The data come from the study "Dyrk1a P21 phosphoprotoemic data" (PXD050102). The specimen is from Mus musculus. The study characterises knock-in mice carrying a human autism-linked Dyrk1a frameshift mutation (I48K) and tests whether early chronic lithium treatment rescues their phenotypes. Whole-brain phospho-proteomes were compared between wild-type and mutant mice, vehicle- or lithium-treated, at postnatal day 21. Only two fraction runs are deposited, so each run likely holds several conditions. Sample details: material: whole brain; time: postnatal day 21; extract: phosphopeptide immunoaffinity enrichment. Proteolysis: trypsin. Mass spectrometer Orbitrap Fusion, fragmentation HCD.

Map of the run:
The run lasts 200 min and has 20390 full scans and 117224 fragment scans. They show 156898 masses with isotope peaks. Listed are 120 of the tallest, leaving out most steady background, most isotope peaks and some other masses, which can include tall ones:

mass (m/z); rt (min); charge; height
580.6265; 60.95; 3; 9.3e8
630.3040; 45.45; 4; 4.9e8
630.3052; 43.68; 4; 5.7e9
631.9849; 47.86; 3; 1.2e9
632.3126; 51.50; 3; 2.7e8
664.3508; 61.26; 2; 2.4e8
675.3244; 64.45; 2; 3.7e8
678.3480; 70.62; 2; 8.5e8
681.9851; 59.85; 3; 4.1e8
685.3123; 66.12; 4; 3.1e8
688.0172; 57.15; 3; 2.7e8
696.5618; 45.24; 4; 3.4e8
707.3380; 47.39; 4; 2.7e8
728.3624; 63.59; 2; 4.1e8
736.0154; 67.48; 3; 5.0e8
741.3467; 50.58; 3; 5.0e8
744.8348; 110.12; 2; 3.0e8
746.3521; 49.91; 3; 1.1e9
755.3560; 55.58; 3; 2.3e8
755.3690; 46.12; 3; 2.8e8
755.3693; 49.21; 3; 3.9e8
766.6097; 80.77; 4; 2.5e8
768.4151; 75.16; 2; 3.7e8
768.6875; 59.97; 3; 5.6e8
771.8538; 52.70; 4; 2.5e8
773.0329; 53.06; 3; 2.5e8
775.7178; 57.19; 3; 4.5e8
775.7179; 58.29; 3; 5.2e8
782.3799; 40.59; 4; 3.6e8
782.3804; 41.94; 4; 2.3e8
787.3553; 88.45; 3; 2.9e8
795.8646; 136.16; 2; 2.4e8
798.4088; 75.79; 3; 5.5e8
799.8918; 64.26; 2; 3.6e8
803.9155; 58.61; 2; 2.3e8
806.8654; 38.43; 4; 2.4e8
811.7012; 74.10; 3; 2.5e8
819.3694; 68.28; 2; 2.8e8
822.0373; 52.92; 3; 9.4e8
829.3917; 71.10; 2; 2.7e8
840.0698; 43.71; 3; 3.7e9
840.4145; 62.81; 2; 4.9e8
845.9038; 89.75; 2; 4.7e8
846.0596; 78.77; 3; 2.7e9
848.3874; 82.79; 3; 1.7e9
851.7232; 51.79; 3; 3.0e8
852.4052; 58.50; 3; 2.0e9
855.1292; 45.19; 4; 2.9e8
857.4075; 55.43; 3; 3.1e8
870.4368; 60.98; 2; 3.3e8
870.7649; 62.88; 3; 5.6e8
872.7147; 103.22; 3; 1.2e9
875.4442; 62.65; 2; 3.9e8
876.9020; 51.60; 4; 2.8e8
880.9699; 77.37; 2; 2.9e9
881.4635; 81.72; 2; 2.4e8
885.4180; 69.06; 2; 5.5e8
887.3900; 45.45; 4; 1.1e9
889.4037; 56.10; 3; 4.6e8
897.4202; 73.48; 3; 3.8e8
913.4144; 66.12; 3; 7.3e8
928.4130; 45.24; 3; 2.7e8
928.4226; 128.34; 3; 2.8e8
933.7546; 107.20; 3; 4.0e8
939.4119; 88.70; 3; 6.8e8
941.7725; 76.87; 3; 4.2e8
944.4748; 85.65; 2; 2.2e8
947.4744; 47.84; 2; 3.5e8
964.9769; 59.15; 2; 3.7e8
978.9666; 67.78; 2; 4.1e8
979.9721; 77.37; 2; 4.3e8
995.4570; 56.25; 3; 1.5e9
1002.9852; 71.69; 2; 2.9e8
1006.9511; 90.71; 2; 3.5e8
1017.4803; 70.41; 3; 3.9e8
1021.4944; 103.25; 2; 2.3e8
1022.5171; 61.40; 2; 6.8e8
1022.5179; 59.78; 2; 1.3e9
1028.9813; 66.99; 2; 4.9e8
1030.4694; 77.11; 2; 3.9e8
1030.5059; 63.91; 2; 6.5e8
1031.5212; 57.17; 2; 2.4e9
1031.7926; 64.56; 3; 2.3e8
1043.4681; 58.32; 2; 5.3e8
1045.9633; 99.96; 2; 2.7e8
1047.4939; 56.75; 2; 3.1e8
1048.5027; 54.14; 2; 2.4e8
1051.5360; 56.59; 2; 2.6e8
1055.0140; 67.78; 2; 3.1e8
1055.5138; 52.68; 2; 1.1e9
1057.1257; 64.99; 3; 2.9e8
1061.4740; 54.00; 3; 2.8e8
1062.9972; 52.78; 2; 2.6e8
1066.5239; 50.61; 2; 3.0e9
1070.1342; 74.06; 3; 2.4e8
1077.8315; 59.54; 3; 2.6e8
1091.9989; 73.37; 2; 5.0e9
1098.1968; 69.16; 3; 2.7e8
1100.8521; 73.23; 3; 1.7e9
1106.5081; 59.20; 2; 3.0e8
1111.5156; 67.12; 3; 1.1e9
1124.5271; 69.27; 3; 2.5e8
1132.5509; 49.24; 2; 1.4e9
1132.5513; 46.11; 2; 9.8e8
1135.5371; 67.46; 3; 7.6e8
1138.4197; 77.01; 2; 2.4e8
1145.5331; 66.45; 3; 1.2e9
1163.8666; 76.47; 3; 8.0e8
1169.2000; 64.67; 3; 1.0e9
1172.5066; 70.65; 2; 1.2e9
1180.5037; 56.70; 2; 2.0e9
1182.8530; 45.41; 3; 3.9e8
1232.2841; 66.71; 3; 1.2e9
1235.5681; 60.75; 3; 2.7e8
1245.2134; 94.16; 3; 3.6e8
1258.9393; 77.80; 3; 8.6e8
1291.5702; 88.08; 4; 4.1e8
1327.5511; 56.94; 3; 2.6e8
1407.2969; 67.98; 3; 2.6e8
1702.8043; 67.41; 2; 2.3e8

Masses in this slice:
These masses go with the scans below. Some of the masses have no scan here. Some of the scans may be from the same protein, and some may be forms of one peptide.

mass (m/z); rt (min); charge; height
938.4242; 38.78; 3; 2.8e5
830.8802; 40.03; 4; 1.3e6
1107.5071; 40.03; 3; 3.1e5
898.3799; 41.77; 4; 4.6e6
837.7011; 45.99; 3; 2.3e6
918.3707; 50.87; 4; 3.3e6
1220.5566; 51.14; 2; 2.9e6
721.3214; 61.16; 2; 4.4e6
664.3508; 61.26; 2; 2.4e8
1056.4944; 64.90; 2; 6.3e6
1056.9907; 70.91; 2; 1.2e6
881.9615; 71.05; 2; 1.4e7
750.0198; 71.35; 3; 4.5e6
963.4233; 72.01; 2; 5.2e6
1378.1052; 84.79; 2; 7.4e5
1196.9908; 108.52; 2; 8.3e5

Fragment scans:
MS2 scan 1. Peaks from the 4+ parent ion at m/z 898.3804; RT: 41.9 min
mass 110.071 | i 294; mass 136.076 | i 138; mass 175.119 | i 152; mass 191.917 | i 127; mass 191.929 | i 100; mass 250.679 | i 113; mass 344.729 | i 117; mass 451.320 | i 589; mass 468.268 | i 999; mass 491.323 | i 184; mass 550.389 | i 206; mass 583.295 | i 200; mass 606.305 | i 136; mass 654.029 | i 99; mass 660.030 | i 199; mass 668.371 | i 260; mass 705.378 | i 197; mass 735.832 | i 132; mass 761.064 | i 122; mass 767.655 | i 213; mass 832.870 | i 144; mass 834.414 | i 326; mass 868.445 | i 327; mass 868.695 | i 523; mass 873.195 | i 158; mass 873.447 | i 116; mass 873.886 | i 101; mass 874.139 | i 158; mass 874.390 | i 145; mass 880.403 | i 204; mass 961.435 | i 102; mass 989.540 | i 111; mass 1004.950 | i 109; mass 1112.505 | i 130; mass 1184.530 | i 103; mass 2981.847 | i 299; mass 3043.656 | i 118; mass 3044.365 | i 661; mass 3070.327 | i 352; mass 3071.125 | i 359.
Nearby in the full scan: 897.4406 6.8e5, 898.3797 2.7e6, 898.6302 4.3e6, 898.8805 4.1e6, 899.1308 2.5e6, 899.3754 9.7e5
Explained peaks: y1 +K[TMTpro] = 451.320 | y3 +GC[Carbamidomethyl] = 668.371 | y11++ = 735.832 | y13++ +GH = 832.870 | y16++ +SGL = 961.435 | y17++ +S = 1004.950 | b3 +[TMTpro]-DAD = 606.305 | b4 +V = 705.378 | b5 +E = 834.414 | b7 +YD = 1112.505 | y14-H2O++ = 880.403 | precursor-H3PO4++++ = 873.886 | Imm-H = 110.071 | Imm-Y = 136.076 | precursor-H3PO4++++ isotope = 874.139 | precursor-H3PO4++++ 2nd isotope = 874.390
Suggested sequence: [TMTpro]-DADVEYDSESS[Phospho]SSGLGHSSDDSSSHGC[Carbamidomethyl]K[TMTpro], speculative, 30%; or [TMTpro]-DADVEYDS[Phospho]ESSSSGLGHSSDDSSSHGC[Carbamidomethyl]K[TMTpro], speculative, 30%; or [TMTpro]-DADVEYDSES[Phospho]SSSGLGHSSDDSSSHGC[Carbamidomethyl]K[TMTpro], speculative, 25%
Source protein: Sorting nexin-10 (Snx10, Q9CWT3)

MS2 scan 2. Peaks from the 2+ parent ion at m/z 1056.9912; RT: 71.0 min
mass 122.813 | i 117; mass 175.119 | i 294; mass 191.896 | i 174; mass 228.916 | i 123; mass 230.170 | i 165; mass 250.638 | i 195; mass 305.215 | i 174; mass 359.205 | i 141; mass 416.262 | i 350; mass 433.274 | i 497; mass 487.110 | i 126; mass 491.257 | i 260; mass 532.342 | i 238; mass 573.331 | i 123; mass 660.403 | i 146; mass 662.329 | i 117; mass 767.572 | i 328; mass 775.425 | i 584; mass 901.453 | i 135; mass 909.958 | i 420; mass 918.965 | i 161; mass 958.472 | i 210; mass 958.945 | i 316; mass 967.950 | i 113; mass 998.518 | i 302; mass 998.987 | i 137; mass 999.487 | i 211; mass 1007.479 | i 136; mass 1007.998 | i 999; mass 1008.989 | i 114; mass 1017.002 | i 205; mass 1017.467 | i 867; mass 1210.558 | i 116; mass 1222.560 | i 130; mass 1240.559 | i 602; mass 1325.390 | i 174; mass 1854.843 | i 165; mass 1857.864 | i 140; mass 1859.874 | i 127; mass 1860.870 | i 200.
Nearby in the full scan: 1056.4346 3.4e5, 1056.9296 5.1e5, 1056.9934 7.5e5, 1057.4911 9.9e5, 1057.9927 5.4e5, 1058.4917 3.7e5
Explained peaks: y1 +R = 175.119 | y3 +IQ = 416.262 | y5 +MD = 662.329 | y8 +PEE = 1017.467 | b1 +[TMTpro]-Q = 433.274 | b2 +V = 532.342 | b3 +Q = 660.403 | b4 +N[Deamidated] = 775.425 | y11-H3PO4 = 1240.559 | b7-H3PO4 = 998.518 | precursor-H3PO4++ = 1007.998 | whole tag = 305.215
Suggested sequence: [TMTpro]-QVQN[Deamidated]GPS[Phospho]PEEMDIQR, good, 90%
Source protein: Ena/VASP-like protein (Evl, P70429)

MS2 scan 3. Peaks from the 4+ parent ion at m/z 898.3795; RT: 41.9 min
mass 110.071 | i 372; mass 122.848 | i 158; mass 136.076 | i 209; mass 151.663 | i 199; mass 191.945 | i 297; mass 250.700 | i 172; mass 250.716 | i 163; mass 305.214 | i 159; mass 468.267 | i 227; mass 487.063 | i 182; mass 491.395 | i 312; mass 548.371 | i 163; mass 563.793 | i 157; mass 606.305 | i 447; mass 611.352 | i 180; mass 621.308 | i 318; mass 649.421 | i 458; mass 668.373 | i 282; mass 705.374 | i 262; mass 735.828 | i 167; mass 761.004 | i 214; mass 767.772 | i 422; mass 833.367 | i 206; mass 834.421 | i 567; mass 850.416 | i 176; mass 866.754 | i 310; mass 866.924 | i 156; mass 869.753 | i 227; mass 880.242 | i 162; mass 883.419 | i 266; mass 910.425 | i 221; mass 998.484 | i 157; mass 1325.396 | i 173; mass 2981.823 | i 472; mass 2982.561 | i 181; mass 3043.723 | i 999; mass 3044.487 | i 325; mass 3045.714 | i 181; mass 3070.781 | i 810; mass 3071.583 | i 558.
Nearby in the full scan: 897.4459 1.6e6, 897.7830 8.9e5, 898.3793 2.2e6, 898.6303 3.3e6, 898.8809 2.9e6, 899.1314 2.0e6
Explained peaks: y2 +C[Carbamidomethyl]K[TMTpro] = 611.352 | y3 +G = 668.373 | y11++ = 735.828 | b3 +[TMTpro]-DAD = 606.305 | b4 +V = 705.374 | b5 +E = 834.421 | Imm-H = 110.071 | Imm-Y = 136.076 | whole tag = 305.214
Suggested sequence: [TMTpro]-DADVEY[Phospho]DSESSSSGLGHSSDDSSSHGC[Carbamidomethyl]K[TMTpro], speculative, 15%; or [TMTpro]-DADVEYDS[Phospho]ESSSSGLGHSSDDSSSHGC[Carbamidomethyl]K[TMTpro], speculative, 15%; or [TMTpro]-DADVEYDSESS[Phospho]SSGLGHSSDDSSSHGC[Carbamidomethyl]K[TMTpro], speculative, 5%; or [TMTpro]-DADVEYDSES[Phospho]SSSGLGHSSDDSSSHGC[Carbamidomethyl]K[TMTpro], speculative, 5%
Source protein: Sorting nexin-10 (Snx10, Q9CWT3), if the peptide is right

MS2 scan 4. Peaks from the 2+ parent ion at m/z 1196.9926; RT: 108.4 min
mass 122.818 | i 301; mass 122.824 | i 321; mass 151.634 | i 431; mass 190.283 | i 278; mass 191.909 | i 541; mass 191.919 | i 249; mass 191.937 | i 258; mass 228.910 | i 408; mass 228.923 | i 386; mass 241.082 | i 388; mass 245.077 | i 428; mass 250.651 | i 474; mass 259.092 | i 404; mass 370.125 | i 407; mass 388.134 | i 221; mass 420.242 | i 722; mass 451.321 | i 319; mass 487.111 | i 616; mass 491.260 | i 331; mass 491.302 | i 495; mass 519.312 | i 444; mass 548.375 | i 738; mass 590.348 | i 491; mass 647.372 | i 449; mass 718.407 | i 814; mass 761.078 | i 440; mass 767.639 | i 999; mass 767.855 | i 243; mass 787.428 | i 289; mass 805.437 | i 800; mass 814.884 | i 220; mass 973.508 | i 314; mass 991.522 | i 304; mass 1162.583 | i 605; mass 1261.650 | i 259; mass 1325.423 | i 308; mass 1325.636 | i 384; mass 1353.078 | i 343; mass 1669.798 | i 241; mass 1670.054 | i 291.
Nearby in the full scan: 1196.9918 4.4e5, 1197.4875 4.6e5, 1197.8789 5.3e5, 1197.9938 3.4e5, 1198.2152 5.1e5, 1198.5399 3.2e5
Explained peaks: b1 +[TMTpro]-D = 420.242 | b2 +V = 519.312 | b3 +A = 590.348 | b4 +G = 647.372 | b5 +A = 718.407 | b6 +S = 805.437 | b7 +W = 991.522 | b9 +GN = 1162.583 | b10 +V = 1261.650 | y2-H2O = 245.077 | b6-H2O = 787.428 | b7-H2O = 973.508 | internal EEE-H2O = 370.125 | internal EEE = 388.134
Suggested sequence: [TMTpro]-DVAGASWGNVS[Phospho]GEEEEEED, firm, 99%
Source protein: Guanine nucleotide-binding protein-like 1 (Gnl1, P36916)

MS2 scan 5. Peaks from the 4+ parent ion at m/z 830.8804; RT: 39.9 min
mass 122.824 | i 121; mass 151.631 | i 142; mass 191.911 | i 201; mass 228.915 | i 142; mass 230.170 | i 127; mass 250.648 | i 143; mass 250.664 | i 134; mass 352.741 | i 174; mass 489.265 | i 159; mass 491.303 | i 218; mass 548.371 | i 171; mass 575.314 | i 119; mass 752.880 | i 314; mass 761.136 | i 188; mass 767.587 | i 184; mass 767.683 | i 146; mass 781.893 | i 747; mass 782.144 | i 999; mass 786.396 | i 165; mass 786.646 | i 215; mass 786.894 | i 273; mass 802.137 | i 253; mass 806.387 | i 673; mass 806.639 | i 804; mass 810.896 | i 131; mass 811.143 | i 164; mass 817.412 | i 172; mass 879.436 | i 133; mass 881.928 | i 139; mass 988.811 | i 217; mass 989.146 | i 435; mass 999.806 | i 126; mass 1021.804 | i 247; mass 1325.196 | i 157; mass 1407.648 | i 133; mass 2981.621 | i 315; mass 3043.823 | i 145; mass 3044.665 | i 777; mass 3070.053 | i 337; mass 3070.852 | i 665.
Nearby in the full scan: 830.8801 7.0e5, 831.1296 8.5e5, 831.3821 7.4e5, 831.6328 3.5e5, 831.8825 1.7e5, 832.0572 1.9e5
Explained peaks: y2 +PK[TMTpro] = 548.371 | y3++ +R = 352.741 | y8++ = 575.314 | y11++ +PEE = 752.880 | y12++ +E = 817.412 | y13++ +E = 881.928 | b2-H3PO4 = 489.265 | precursor-H3PO4++++ = 806.387 | precursor-H3PO4++++ isotope = 806.639
Suggested sequence: [TMTpro]-S[Phospho]DNEK[TMTpro]T[Phospho]DEEPEESEGGDRPK[TMTpro], good, 90%
Source protein: Transmembrane protein 169 (Tmem169, Q8BG50)

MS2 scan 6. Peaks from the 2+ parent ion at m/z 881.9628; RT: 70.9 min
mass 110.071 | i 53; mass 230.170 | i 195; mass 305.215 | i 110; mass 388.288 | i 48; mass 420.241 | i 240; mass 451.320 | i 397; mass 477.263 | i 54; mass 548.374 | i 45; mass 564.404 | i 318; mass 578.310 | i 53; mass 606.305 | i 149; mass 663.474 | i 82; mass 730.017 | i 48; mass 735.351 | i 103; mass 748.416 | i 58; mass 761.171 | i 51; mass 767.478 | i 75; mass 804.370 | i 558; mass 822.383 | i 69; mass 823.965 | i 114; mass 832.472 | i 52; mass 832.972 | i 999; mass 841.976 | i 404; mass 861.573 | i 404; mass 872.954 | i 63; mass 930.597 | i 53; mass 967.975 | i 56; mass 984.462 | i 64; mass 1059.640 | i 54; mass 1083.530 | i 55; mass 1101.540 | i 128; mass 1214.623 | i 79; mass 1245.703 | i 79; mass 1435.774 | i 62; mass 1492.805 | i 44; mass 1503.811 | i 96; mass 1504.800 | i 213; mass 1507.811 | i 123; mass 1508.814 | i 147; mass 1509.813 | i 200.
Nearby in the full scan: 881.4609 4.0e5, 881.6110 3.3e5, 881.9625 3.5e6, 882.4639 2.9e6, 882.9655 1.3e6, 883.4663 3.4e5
Explained peaks: y1 +K[TMTpro] = 451.320 | y2 +L = 564.404 | y3 +V = 663.474 | y5 +PT = 861.573 | b1 +[TMTpro]-D = 420.241 | b2 +G = 477.263 | b3 +E = 606.305 | b4 +E = 735.351 | y6-H3PO4 = 930.597 | y7-H3PO4 = 1059.640 | y9-H3PO4 = 1245.703 | b5-H3PO4 = 804.370 | b8-H3PO4 = 1101.540 | b9-H3PO4 = 1214.623 | a3 = 578.310 | precursor-H3PO4++ = 832.972 | precursor-H2O++ = 872.954 | whole tag = 305.215
Suggested sequence: [TMTpro]-DGEES[Phospho]PTVLK[TMTpro], firm, 98%
Source protein: Organic cation/carnitine transporter 2 (Slc22a5, Q9Z0E8)

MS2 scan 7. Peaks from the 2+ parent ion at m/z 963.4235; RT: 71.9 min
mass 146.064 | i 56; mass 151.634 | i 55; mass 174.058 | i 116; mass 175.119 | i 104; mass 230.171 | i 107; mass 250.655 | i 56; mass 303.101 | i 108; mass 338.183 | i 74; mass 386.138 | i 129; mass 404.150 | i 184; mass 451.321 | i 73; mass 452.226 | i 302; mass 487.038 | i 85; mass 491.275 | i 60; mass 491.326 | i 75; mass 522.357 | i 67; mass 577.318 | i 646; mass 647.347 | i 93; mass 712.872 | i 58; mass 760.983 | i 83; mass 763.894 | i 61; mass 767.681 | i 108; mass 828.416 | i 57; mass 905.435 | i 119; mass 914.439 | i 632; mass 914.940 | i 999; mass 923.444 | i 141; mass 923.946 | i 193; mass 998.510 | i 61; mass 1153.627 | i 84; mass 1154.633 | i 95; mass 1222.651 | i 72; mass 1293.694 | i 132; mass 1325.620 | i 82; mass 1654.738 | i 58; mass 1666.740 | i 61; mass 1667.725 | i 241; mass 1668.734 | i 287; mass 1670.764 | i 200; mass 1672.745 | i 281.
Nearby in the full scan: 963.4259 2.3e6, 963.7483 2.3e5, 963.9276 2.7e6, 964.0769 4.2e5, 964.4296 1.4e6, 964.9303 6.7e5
Explained peaks: y1 +R = 175.119 | y2 +Y = 338.183 | y3 +N = 452.226 | y7 = 1153.627 | y7++ = 577.318 | b1 +[Acetyl]-M = 174.058 | b2 +E = 303.101 | b3 +T = 404.150 | y8-H3PO4 = 1222.651 | y9-H3PO4 = 1293.694 | y9-H3PO4++ = 647.347 | y10-H3PO4++ = 712.872 | b3-H2O = 386.138 | a1 = 146.064 | precursor-H3PO4++ = 914.439 | precursor-H3PO4++ isotope = 914.940 | y7 isotope = 1154.633
Suggested sequence: [Acetyl]-METMAS[Phospho]PGK[TMTpro]DNYR, firm, 99%
Source protein: Importin subunit alpha-7 (Kpna6, O35345)

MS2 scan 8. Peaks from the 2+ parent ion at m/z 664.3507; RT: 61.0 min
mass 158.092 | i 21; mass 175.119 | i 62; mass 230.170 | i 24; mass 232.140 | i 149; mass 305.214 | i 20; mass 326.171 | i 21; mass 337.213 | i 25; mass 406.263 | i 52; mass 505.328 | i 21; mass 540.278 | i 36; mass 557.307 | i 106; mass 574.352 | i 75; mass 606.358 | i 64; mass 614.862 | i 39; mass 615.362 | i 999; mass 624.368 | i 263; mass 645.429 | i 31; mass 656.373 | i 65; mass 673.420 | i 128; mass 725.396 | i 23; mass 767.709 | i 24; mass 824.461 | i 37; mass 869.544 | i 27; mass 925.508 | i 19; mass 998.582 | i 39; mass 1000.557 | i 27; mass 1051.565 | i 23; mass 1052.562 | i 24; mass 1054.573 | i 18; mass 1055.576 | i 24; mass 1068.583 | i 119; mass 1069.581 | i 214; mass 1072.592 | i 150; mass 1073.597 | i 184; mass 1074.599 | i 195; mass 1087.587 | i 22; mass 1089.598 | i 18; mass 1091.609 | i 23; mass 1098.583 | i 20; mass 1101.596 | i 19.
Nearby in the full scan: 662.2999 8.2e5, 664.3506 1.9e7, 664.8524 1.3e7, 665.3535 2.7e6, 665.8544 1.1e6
Explained peaks: y1 +R = 175.119 | y2 +G = 232.140 | y5 +PVE = 557.307 | y6 +V = 656.373 | b1 +[TMTpro]-T = 406.263 | b2 +V = 505.328 | y1-NH3 = 158.092 | y5-NH3 = 540.278 | y7-H3PO4 = 725.396 | y8-H3PO4 = 824.461 | b3-H3PO4 = 574.352 | b4-H3PO4 = 673.420 | b6-H3PO4 = 869.544 | b7-H3PO4 = 998.582 | precursor-H3PO4++ = 615.362 | internal PVE = 326.171 | whole tag = 305.214
Suggested sequence: [TMTpro]-TVS[Phospho]VPVEGR, firm, 99%
Source protein: Ras/Rap GTPase-activating protein SynGAP (Syngap1, F6SEU4)

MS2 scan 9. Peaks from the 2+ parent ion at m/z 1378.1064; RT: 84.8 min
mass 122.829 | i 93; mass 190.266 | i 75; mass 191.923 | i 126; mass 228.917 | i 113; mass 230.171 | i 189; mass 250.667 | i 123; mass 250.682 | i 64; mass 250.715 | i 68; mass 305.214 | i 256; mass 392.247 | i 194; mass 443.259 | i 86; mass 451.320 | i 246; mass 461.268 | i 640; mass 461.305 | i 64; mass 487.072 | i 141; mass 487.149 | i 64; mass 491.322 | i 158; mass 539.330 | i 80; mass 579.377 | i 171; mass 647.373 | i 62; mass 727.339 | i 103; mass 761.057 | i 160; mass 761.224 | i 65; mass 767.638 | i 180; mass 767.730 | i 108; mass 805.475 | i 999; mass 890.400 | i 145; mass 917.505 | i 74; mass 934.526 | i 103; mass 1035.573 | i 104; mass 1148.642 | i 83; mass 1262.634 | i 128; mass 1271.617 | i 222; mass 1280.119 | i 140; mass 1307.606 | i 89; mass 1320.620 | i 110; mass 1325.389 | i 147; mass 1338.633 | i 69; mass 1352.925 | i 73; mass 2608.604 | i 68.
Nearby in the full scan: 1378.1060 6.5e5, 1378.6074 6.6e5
Explained peaks: y1 +K[TMTpro] = 451.320 | y2 +Q = 579.377 | y4 +PE = 805.475 | y5 +E = 934.526 | y6 +T = 1035.573 | y7 +I = 1148.642 | b1 +[TMTpro]-S = 392.247 | b4 +S[Phospho]PA = 727.339 | b5 +Y = 890.400 | y5-NH3 = 917.505 | b2-H3PO4 = 461.268 | whole tag = 305.214
Suggested sequence: [TMTpro]-SS[Phospho]PAYC[Carbamidomethyl]TSS[Phospho]SDITEPEQK[TMTpro], speculative, 25%; or [TMTpro]-SS[Phospho]PAYC[Carbamidomethyl]TSSS[Phospho]DITEPEQK[TMTpro], speculative, 25%; or [TMTpro]-SS[Phospho]PAYC[Carbamidomethyl]TS[Phospho]SSDITEPEQK[TMTpro], speculative, 20%; or [TMTpro]-SS[Phospho]PAYC[Carbamidomethyl]T[Phospho]SSSDITEPEQK[TMTpro], speculative, 15%
Source protein: Ras/Rap GTPase-activating protein SynGAP (Syngap1, F6SEU4)

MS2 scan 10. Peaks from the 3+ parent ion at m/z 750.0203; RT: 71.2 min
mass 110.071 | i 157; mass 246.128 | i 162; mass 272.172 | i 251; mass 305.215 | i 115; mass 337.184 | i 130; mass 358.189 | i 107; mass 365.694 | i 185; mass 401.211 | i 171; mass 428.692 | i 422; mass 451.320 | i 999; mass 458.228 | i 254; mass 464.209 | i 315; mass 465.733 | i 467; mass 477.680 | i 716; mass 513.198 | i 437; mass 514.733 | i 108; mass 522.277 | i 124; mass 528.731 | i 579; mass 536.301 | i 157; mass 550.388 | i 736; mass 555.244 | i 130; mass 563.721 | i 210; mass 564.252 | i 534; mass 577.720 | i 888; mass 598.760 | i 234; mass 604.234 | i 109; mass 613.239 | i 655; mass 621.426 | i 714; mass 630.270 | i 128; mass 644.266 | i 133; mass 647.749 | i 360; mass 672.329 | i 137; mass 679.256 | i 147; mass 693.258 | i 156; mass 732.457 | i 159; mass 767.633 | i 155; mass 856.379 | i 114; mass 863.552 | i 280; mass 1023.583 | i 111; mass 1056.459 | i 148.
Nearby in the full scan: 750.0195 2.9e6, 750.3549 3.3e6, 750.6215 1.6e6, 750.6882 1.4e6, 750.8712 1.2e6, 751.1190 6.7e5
Explained peaks: y1 +K[TMTpro] = 451.320 | y2 +V = 550.388 | y3 +A = 621.426 | y5 +LE = 863.552 | y6 +C[Carbamidomethyl] = 1023.583 | b3 +[TMTpro]-DHD = 672.329 | b5++ +S[Phospho]D = 477.680 | b6++ +A = 513.198 | b7++ +E = 577.720 | b8++ +A = 613.239 | b9++ +C[Carbamidomethyl] = 693.258 | y4-H2O = 732.457 | b5-H3PO4 = 856.379 | b5-H3PO4++ = 428.692 | b6-H3PO4++ = 464.209 | b7-H3PO4 = 1056.459 | b7-H3PO4++ = 528.731 | b8-H3PO4++ = 564.252 | b8-H2O++ = 604.234 | b9-H3PO4++ = 644.266 | Imm-H = 110.071 | whole tag = 305.215
Suggested sequence: [TMTpro]-DHDS[Phospho]DAEAC[Carbamidomethyl]LEAVK[TMTpro], firm, 99%
Source protein: FERRY endosomal RAB5 effector complex subunit 3 (Ferry3, Q91YN0)

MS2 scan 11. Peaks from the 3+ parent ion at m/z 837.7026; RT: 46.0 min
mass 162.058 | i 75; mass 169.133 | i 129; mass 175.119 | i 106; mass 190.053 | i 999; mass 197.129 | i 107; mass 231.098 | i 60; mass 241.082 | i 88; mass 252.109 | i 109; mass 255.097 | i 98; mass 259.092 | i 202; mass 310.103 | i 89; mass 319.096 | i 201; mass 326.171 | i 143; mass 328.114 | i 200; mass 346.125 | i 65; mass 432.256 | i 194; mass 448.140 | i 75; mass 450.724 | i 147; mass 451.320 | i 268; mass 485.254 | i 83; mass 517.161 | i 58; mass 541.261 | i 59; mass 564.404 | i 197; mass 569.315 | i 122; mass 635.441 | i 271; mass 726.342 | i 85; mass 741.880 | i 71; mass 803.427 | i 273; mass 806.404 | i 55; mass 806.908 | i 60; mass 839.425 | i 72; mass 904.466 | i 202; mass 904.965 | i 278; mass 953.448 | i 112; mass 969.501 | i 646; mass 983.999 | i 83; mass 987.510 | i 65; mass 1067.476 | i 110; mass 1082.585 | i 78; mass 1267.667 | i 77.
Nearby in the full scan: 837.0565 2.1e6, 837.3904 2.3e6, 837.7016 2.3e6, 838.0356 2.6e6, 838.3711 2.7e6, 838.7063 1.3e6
Explained peaks: y1 +R = 175.119 | y4 +GSL = 432.256 | y5 +H = 569.315 | y7 +PH = 803.427 | y9 +PS[Phospho] = 1067.476 | y17++ = 953.448 | b1 +[Acetyl]-M[Oxidation] = 190.053 | b2 +E = 319.096 | b3 +E = 448.140 | y9-H3PO4 = 969.501 | y9-H3PO4++ = 485.254 | y10-H3PO4 = 1082.585 | y12-H3PO4 = 1267.667 | y14-H3PO4++ = 741.880 | y15-H3PO4++ = 806.404 | y17-H3PO4++ = 904.466 | b2-CH4SO = 255.097 | b4-H2O = 517.161 | a1 = 162.058 | internal PV-CO = 169.133 | internal PV = 197.129 | internal EE-CO = 231.098 | internal EE-H2O = 241.082 | internal EE = 259.092 | internal PVE = 326.171 | internal EES-H2O = 328.114 | internal EES = 346.125 | internal PVESQ = 541.261 | y15-H3PO4++ isotope = 806.908 | y17-H3PO4++ isotope = 904.965
Suggested sequence: [Acetyl]-M[Oxidation]EESAPVESQGQLPS[Phospho]PHHGSLR, firm, 99%
Source protein: Transmembrane protein 169 (Tmem169, Q8BG50)

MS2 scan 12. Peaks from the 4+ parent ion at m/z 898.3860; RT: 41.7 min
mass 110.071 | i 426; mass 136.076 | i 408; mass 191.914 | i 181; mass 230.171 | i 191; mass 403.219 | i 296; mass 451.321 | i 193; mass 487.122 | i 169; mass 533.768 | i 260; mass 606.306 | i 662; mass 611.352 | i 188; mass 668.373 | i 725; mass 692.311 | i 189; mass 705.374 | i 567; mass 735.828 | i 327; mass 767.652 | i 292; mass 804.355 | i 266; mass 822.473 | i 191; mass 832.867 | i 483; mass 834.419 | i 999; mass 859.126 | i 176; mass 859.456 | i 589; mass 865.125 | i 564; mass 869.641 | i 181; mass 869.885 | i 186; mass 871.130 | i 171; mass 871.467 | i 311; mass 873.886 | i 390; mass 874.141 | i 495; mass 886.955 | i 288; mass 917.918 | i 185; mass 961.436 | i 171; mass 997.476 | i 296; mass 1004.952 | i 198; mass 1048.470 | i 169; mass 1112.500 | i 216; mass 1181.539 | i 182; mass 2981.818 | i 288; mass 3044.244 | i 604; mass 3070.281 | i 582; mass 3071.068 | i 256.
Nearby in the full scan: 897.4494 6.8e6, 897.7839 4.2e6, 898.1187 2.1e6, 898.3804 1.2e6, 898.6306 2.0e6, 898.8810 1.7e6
Explained peaks: y1 +K[TMTpro] = 451.321 | y2 +C[Carbamidomethyl] = 611.352 | y3 +G = 668.373 | y4++ +H = 403.219 | y7++ +SSS = 533.768 | y10++ +SDD = 692.311 | y11++ +S = 735.828 | y12++ +H = 804.355 | y13++ +G = 832.867 | y15++ +GL = 917.918 | y16++ +S = 961.436 | y17++ +S = 1004.952 | y18++ +S = 1048.470 | b3 +[TMTpro]-DAD = 606.306 | b4 +V = 705.374 | b5 +E = 834.419 | b6 +Y = 997.476 | b7 +D = 1112.500 | precursor-H3PO4++++ = 873.886 | Imm-H = 110.071 | Imm-Y = 136.076 | precursor-H3PO4++++ isotope = 874.141
Suggested sequence: [TMTpro]-DADVEYDS[Phospho]ESSSSGLGHSSDDSSSHGC[Carbamidomethyl]K[TMTpro], tentative, 50%; or [TMTpro]-DADVEYDSES[Phospho]SSSGLGHSSDDSSSHGC[Carbamidomethyl]K[TMTpro], speculative, 35%; or [TMTpro]-DADVEYDSESS[Phospho]SSGLGHSSDDSSSHGC[Carbamidomethyl]K[TMTpro], speculative, 5%
Source protein: Sorting nexin-10 (Snx10, Q9CWT3)

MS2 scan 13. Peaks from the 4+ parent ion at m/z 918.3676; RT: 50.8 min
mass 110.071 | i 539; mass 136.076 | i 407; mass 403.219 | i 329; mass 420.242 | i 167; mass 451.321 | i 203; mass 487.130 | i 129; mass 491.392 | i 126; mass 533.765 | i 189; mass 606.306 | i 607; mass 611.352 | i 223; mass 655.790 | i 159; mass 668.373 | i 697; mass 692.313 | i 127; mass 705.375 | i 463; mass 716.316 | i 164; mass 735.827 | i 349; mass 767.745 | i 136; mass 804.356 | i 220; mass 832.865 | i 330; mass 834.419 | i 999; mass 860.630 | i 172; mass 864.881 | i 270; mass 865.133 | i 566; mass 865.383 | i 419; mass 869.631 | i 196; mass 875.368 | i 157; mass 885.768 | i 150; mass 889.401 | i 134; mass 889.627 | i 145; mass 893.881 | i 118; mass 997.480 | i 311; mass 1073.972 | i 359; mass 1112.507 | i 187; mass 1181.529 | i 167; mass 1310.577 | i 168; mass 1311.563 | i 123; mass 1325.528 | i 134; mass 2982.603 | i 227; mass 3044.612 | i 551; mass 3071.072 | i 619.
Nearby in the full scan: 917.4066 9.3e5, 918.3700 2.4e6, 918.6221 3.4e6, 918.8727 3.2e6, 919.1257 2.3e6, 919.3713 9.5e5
Explained peaks: y1 +K[TMTpro] = 451.321 | y2 +C[Carbamidomethyl] = 611.352 | y3 +G = 668.373 | y4++ +H = 403.219 | y7++ +SSS = 533.765 | y10++ +SDD = 692.313 | y11++ +S = 735.827 | y12++ +H = 804.356 | y13++ +G = 832.865 | y14++ +L = 889.401 | b1 +[TMTpro]-D = 420.242 | b3 +AD = 606.306 | b4 +V = 705.375 | b5 +E = 834.419 | b6 +Y = 997.480 | b7 +D = 1112.507 | b8-H3PO4 = 1181.529 | b9-H3PO4 = 1310.577 | precursor-H3PO4++++ = 893.881 | Imm-H = 110.071 | Imm-Y = 136.076
Suggested sequence: [TMTpro]-DADVEYDS[Phospho]ESSS[Phospho]SGLGHSSDDSSSHGC[Carbamidomethyl]K[TMTpro], speculative, 25%; or [TMTpro]-DADVEYDS[Phospho]ESSSS[Phospho]GLGHSSDDSSSHGC[Carbamidomethyl]K[TMTpro], speculative, 20%; or [TMTpro]-DADVEYDS[Phospho]ESS[Phospho]SSGLGHSSDDSSSHGC[Carbamidomethyl]K[TMTpro], speculative, 20%; or [TMTpro]-DADVEYDS[Phospho]ES[Phospho]SSSGLGHSSDDSSSHGC[Carbamidomethyl]K[TMTpro], speculative, 15%
Source protein: Sorting nexin-10 (Snx10, Q9CWT3)

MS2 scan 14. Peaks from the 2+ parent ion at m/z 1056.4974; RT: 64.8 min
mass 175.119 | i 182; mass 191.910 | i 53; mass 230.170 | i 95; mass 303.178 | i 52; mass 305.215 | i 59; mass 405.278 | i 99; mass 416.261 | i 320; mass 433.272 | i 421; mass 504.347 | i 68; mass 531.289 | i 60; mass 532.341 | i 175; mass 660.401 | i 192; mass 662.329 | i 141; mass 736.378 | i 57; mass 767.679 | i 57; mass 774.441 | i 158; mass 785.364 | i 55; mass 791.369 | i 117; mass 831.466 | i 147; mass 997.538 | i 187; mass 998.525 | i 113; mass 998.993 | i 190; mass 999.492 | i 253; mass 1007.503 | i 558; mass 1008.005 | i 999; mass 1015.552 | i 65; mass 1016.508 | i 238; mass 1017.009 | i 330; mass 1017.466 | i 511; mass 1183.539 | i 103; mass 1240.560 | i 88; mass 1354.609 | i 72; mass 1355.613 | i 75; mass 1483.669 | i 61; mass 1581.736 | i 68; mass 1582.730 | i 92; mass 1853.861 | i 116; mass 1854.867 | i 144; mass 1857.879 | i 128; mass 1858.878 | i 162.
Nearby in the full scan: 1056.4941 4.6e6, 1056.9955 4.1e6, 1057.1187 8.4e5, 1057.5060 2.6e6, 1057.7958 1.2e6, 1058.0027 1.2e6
Against scan 2, this peptide measures about 0.99 Da lighter. Shared peaks include scan 2's b1, b2, b3, y1, y3, y5 and y8. Moved by the same mass: scan 2's b4 to 774.441.
Explained peaks: y1 +R = 175.119 | y2 +Q = 303.178 | y3 +I = 416.261 | y4 +D = 531.289 | y5 +M = 662.329 | y6 +E = 791.369 | y8 +PE = 1017.466 | b1 +[TMTpro]-Q = 433.272 | b2 +V = 532.341 | b3 +Q = 660.401 | b4 +N = 774.441 | b5 +G = 831.466 | y10-H3PO4 = 1183.539 | y11-H3PO4 = 1240.560 | y12-H3PO4 = 1354.609 | y14-H3PO4 = 1581.736 | b7-H3PO4 = 997.538 | a1 = 405.278 | a2 = 504.347 | precursor-H3PO4++ = 1007.503 | whole tag = 305.215 | precursor-H3PO4++ isotope = 1008.005 | y12-H3PO4 isotope = 1355.613 | y14-H3PO4 isotope = 1582.730
Suggested sequence: [TMTpro]-QVQNGPS[Phospho]PEEMDIQR, firm, 99%
Source protein: Ena/VASP-like protein (Evl, P70429)

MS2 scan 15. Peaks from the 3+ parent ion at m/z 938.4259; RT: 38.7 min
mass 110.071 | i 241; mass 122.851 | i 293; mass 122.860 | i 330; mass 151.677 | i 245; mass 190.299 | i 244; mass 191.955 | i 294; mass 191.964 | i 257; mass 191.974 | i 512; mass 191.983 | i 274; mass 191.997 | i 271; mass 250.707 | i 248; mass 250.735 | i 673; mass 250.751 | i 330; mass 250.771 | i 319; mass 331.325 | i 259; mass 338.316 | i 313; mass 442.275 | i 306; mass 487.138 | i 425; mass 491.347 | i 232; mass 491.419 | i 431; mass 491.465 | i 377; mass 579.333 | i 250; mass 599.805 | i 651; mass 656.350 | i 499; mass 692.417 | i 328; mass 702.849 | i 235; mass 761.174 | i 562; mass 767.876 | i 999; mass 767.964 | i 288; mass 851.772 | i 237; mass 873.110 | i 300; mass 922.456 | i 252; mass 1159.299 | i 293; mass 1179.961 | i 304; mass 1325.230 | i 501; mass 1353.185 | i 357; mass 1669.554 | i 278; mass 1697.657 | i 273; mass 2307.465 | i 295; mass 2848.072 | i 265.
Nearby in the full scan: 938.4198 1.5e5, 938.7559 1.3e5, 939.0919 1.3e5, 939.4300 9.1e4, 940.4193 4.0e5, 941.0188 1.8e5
Explained peaks: y9 = 922.456 | b1 +[TMTpro]-H = 442.275 | b2 +H = 579.333 | b3 +L = 692.417 | b8-H3PO4++ = 599.805 | b9-H3PO4++ = 656.350 | Imm-H = 110.071
Suggested sequence: [TMTpro]-HHLHNADS[Phospho]ISS[Phospho]IDSTSNTGSIR, tentative, 50%; or [TMTpro]-HHLHNADS[Phospho]IS[Phospho]SIDSTSNTGSIR, speculative, 35%
Source protein: Isoform PLD1B of Phospholipase D1 (Pld1, Q9Z280-2) (or a close relative)

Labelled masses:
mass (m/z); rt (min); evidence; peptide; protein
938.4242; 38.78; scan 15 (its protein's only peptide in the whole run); [TMTpro]-HHLHNADS[Phospho]ISS[Phospho]IDSTSNTGSIR (site uncertain); Pld1 (or a close relative) (rests on one peptide)
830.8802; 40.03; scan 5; [TMTpro]-S[Phospho]DNEK[TMTpro]T[Phospho]DEEPEESEGGDRPK[TMTpro]; Tmem169
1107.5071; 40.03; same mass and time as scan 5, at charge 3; [TMTpro]-S[Phospho]DNEK[TMTpro]T[Phospho]DEEPEESEGGDRPK[TMTpro]; Tmem169
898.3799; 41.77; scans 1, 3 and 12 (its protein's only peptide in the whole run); [TMTpro]-DADVEYDS[Phospho]ESSSSGLGHSSDDSSSHGC[Carbamidomethyl]K[TMTpro] (site uncertain); Snx10 (rests on one peptide)
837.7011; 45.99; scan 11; [Acetyl]-M[Oxidation]EESAPVESQGQLPS[Phospho]PHHGSLR; Tmem169
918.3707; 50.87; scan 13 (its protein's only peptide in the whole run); [TMTpro]-DADVEYDS[Phospho]ESSS[Phospho]SGLGHSSDDSSSHGC[Carbamidomethyl]K[TMTpro] (site uncertain); Snx10 (rests on one peptide)
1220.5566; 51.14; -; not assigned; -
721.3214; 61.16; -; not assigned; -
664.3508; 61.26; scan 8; [TMTpro]-TVS[Phospho]VPVEGR; Syngap1
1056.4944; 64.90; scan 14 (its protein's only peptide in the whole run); [TMTpro]-QVQNGPS[Phospho]PEEMDIQR; Evl (rests on one peptide)
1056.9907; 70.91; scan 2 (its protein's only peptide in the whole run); [TMTpro]-QVQN[Deamidated]GPS[Phospho]PEEMDIQR; Evl (rests on one peptide)
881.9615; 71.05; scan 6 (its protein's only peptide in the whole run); [TMTpro]-DGEES[Phospho]PTVLK[TMTpro]; Slc22a5 (rests on one peptide)
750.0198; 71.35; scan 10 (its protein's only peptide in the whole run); [TMTpro]-DHDS[Phospho]DAEAC[Carbamidomethyl]LEAVK[TMTpro]; Ferry3 (rests on one peptide)
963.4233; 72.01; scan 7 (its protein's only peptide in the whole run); [Acetyl]-METMAS[Phospho]PGK[TMTpro]DNYR; Kpna6 (rests on one peptide)
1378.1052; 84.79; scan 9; [TMTpro]-SS[Phospho]PAYC[Carbamidomethyl]TSS[Phospho]SDITEPEQK[TMTpro] (site uncertain); Syngap1
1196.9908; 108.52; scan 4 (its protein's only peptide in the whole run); [TMTpro]-DVAGASWGNVS[Phospho]GEEEEEED; Gnl1 (rests on one peptide)

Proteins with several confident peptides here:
- Scans 5 and 11: 2 peptides of Transmembrane protein 169 (Tmem169, Q8BG50). These scans cover residues 1-22 and 57-76 of its 297 residues.
- Scans 8 and 9: 2 peptides of Ras/Rap GTPase-activating protein SynGAP (Syngap1, F6SEU4). These scans cover residues 85-93 and 816-833 of its 1340 residues.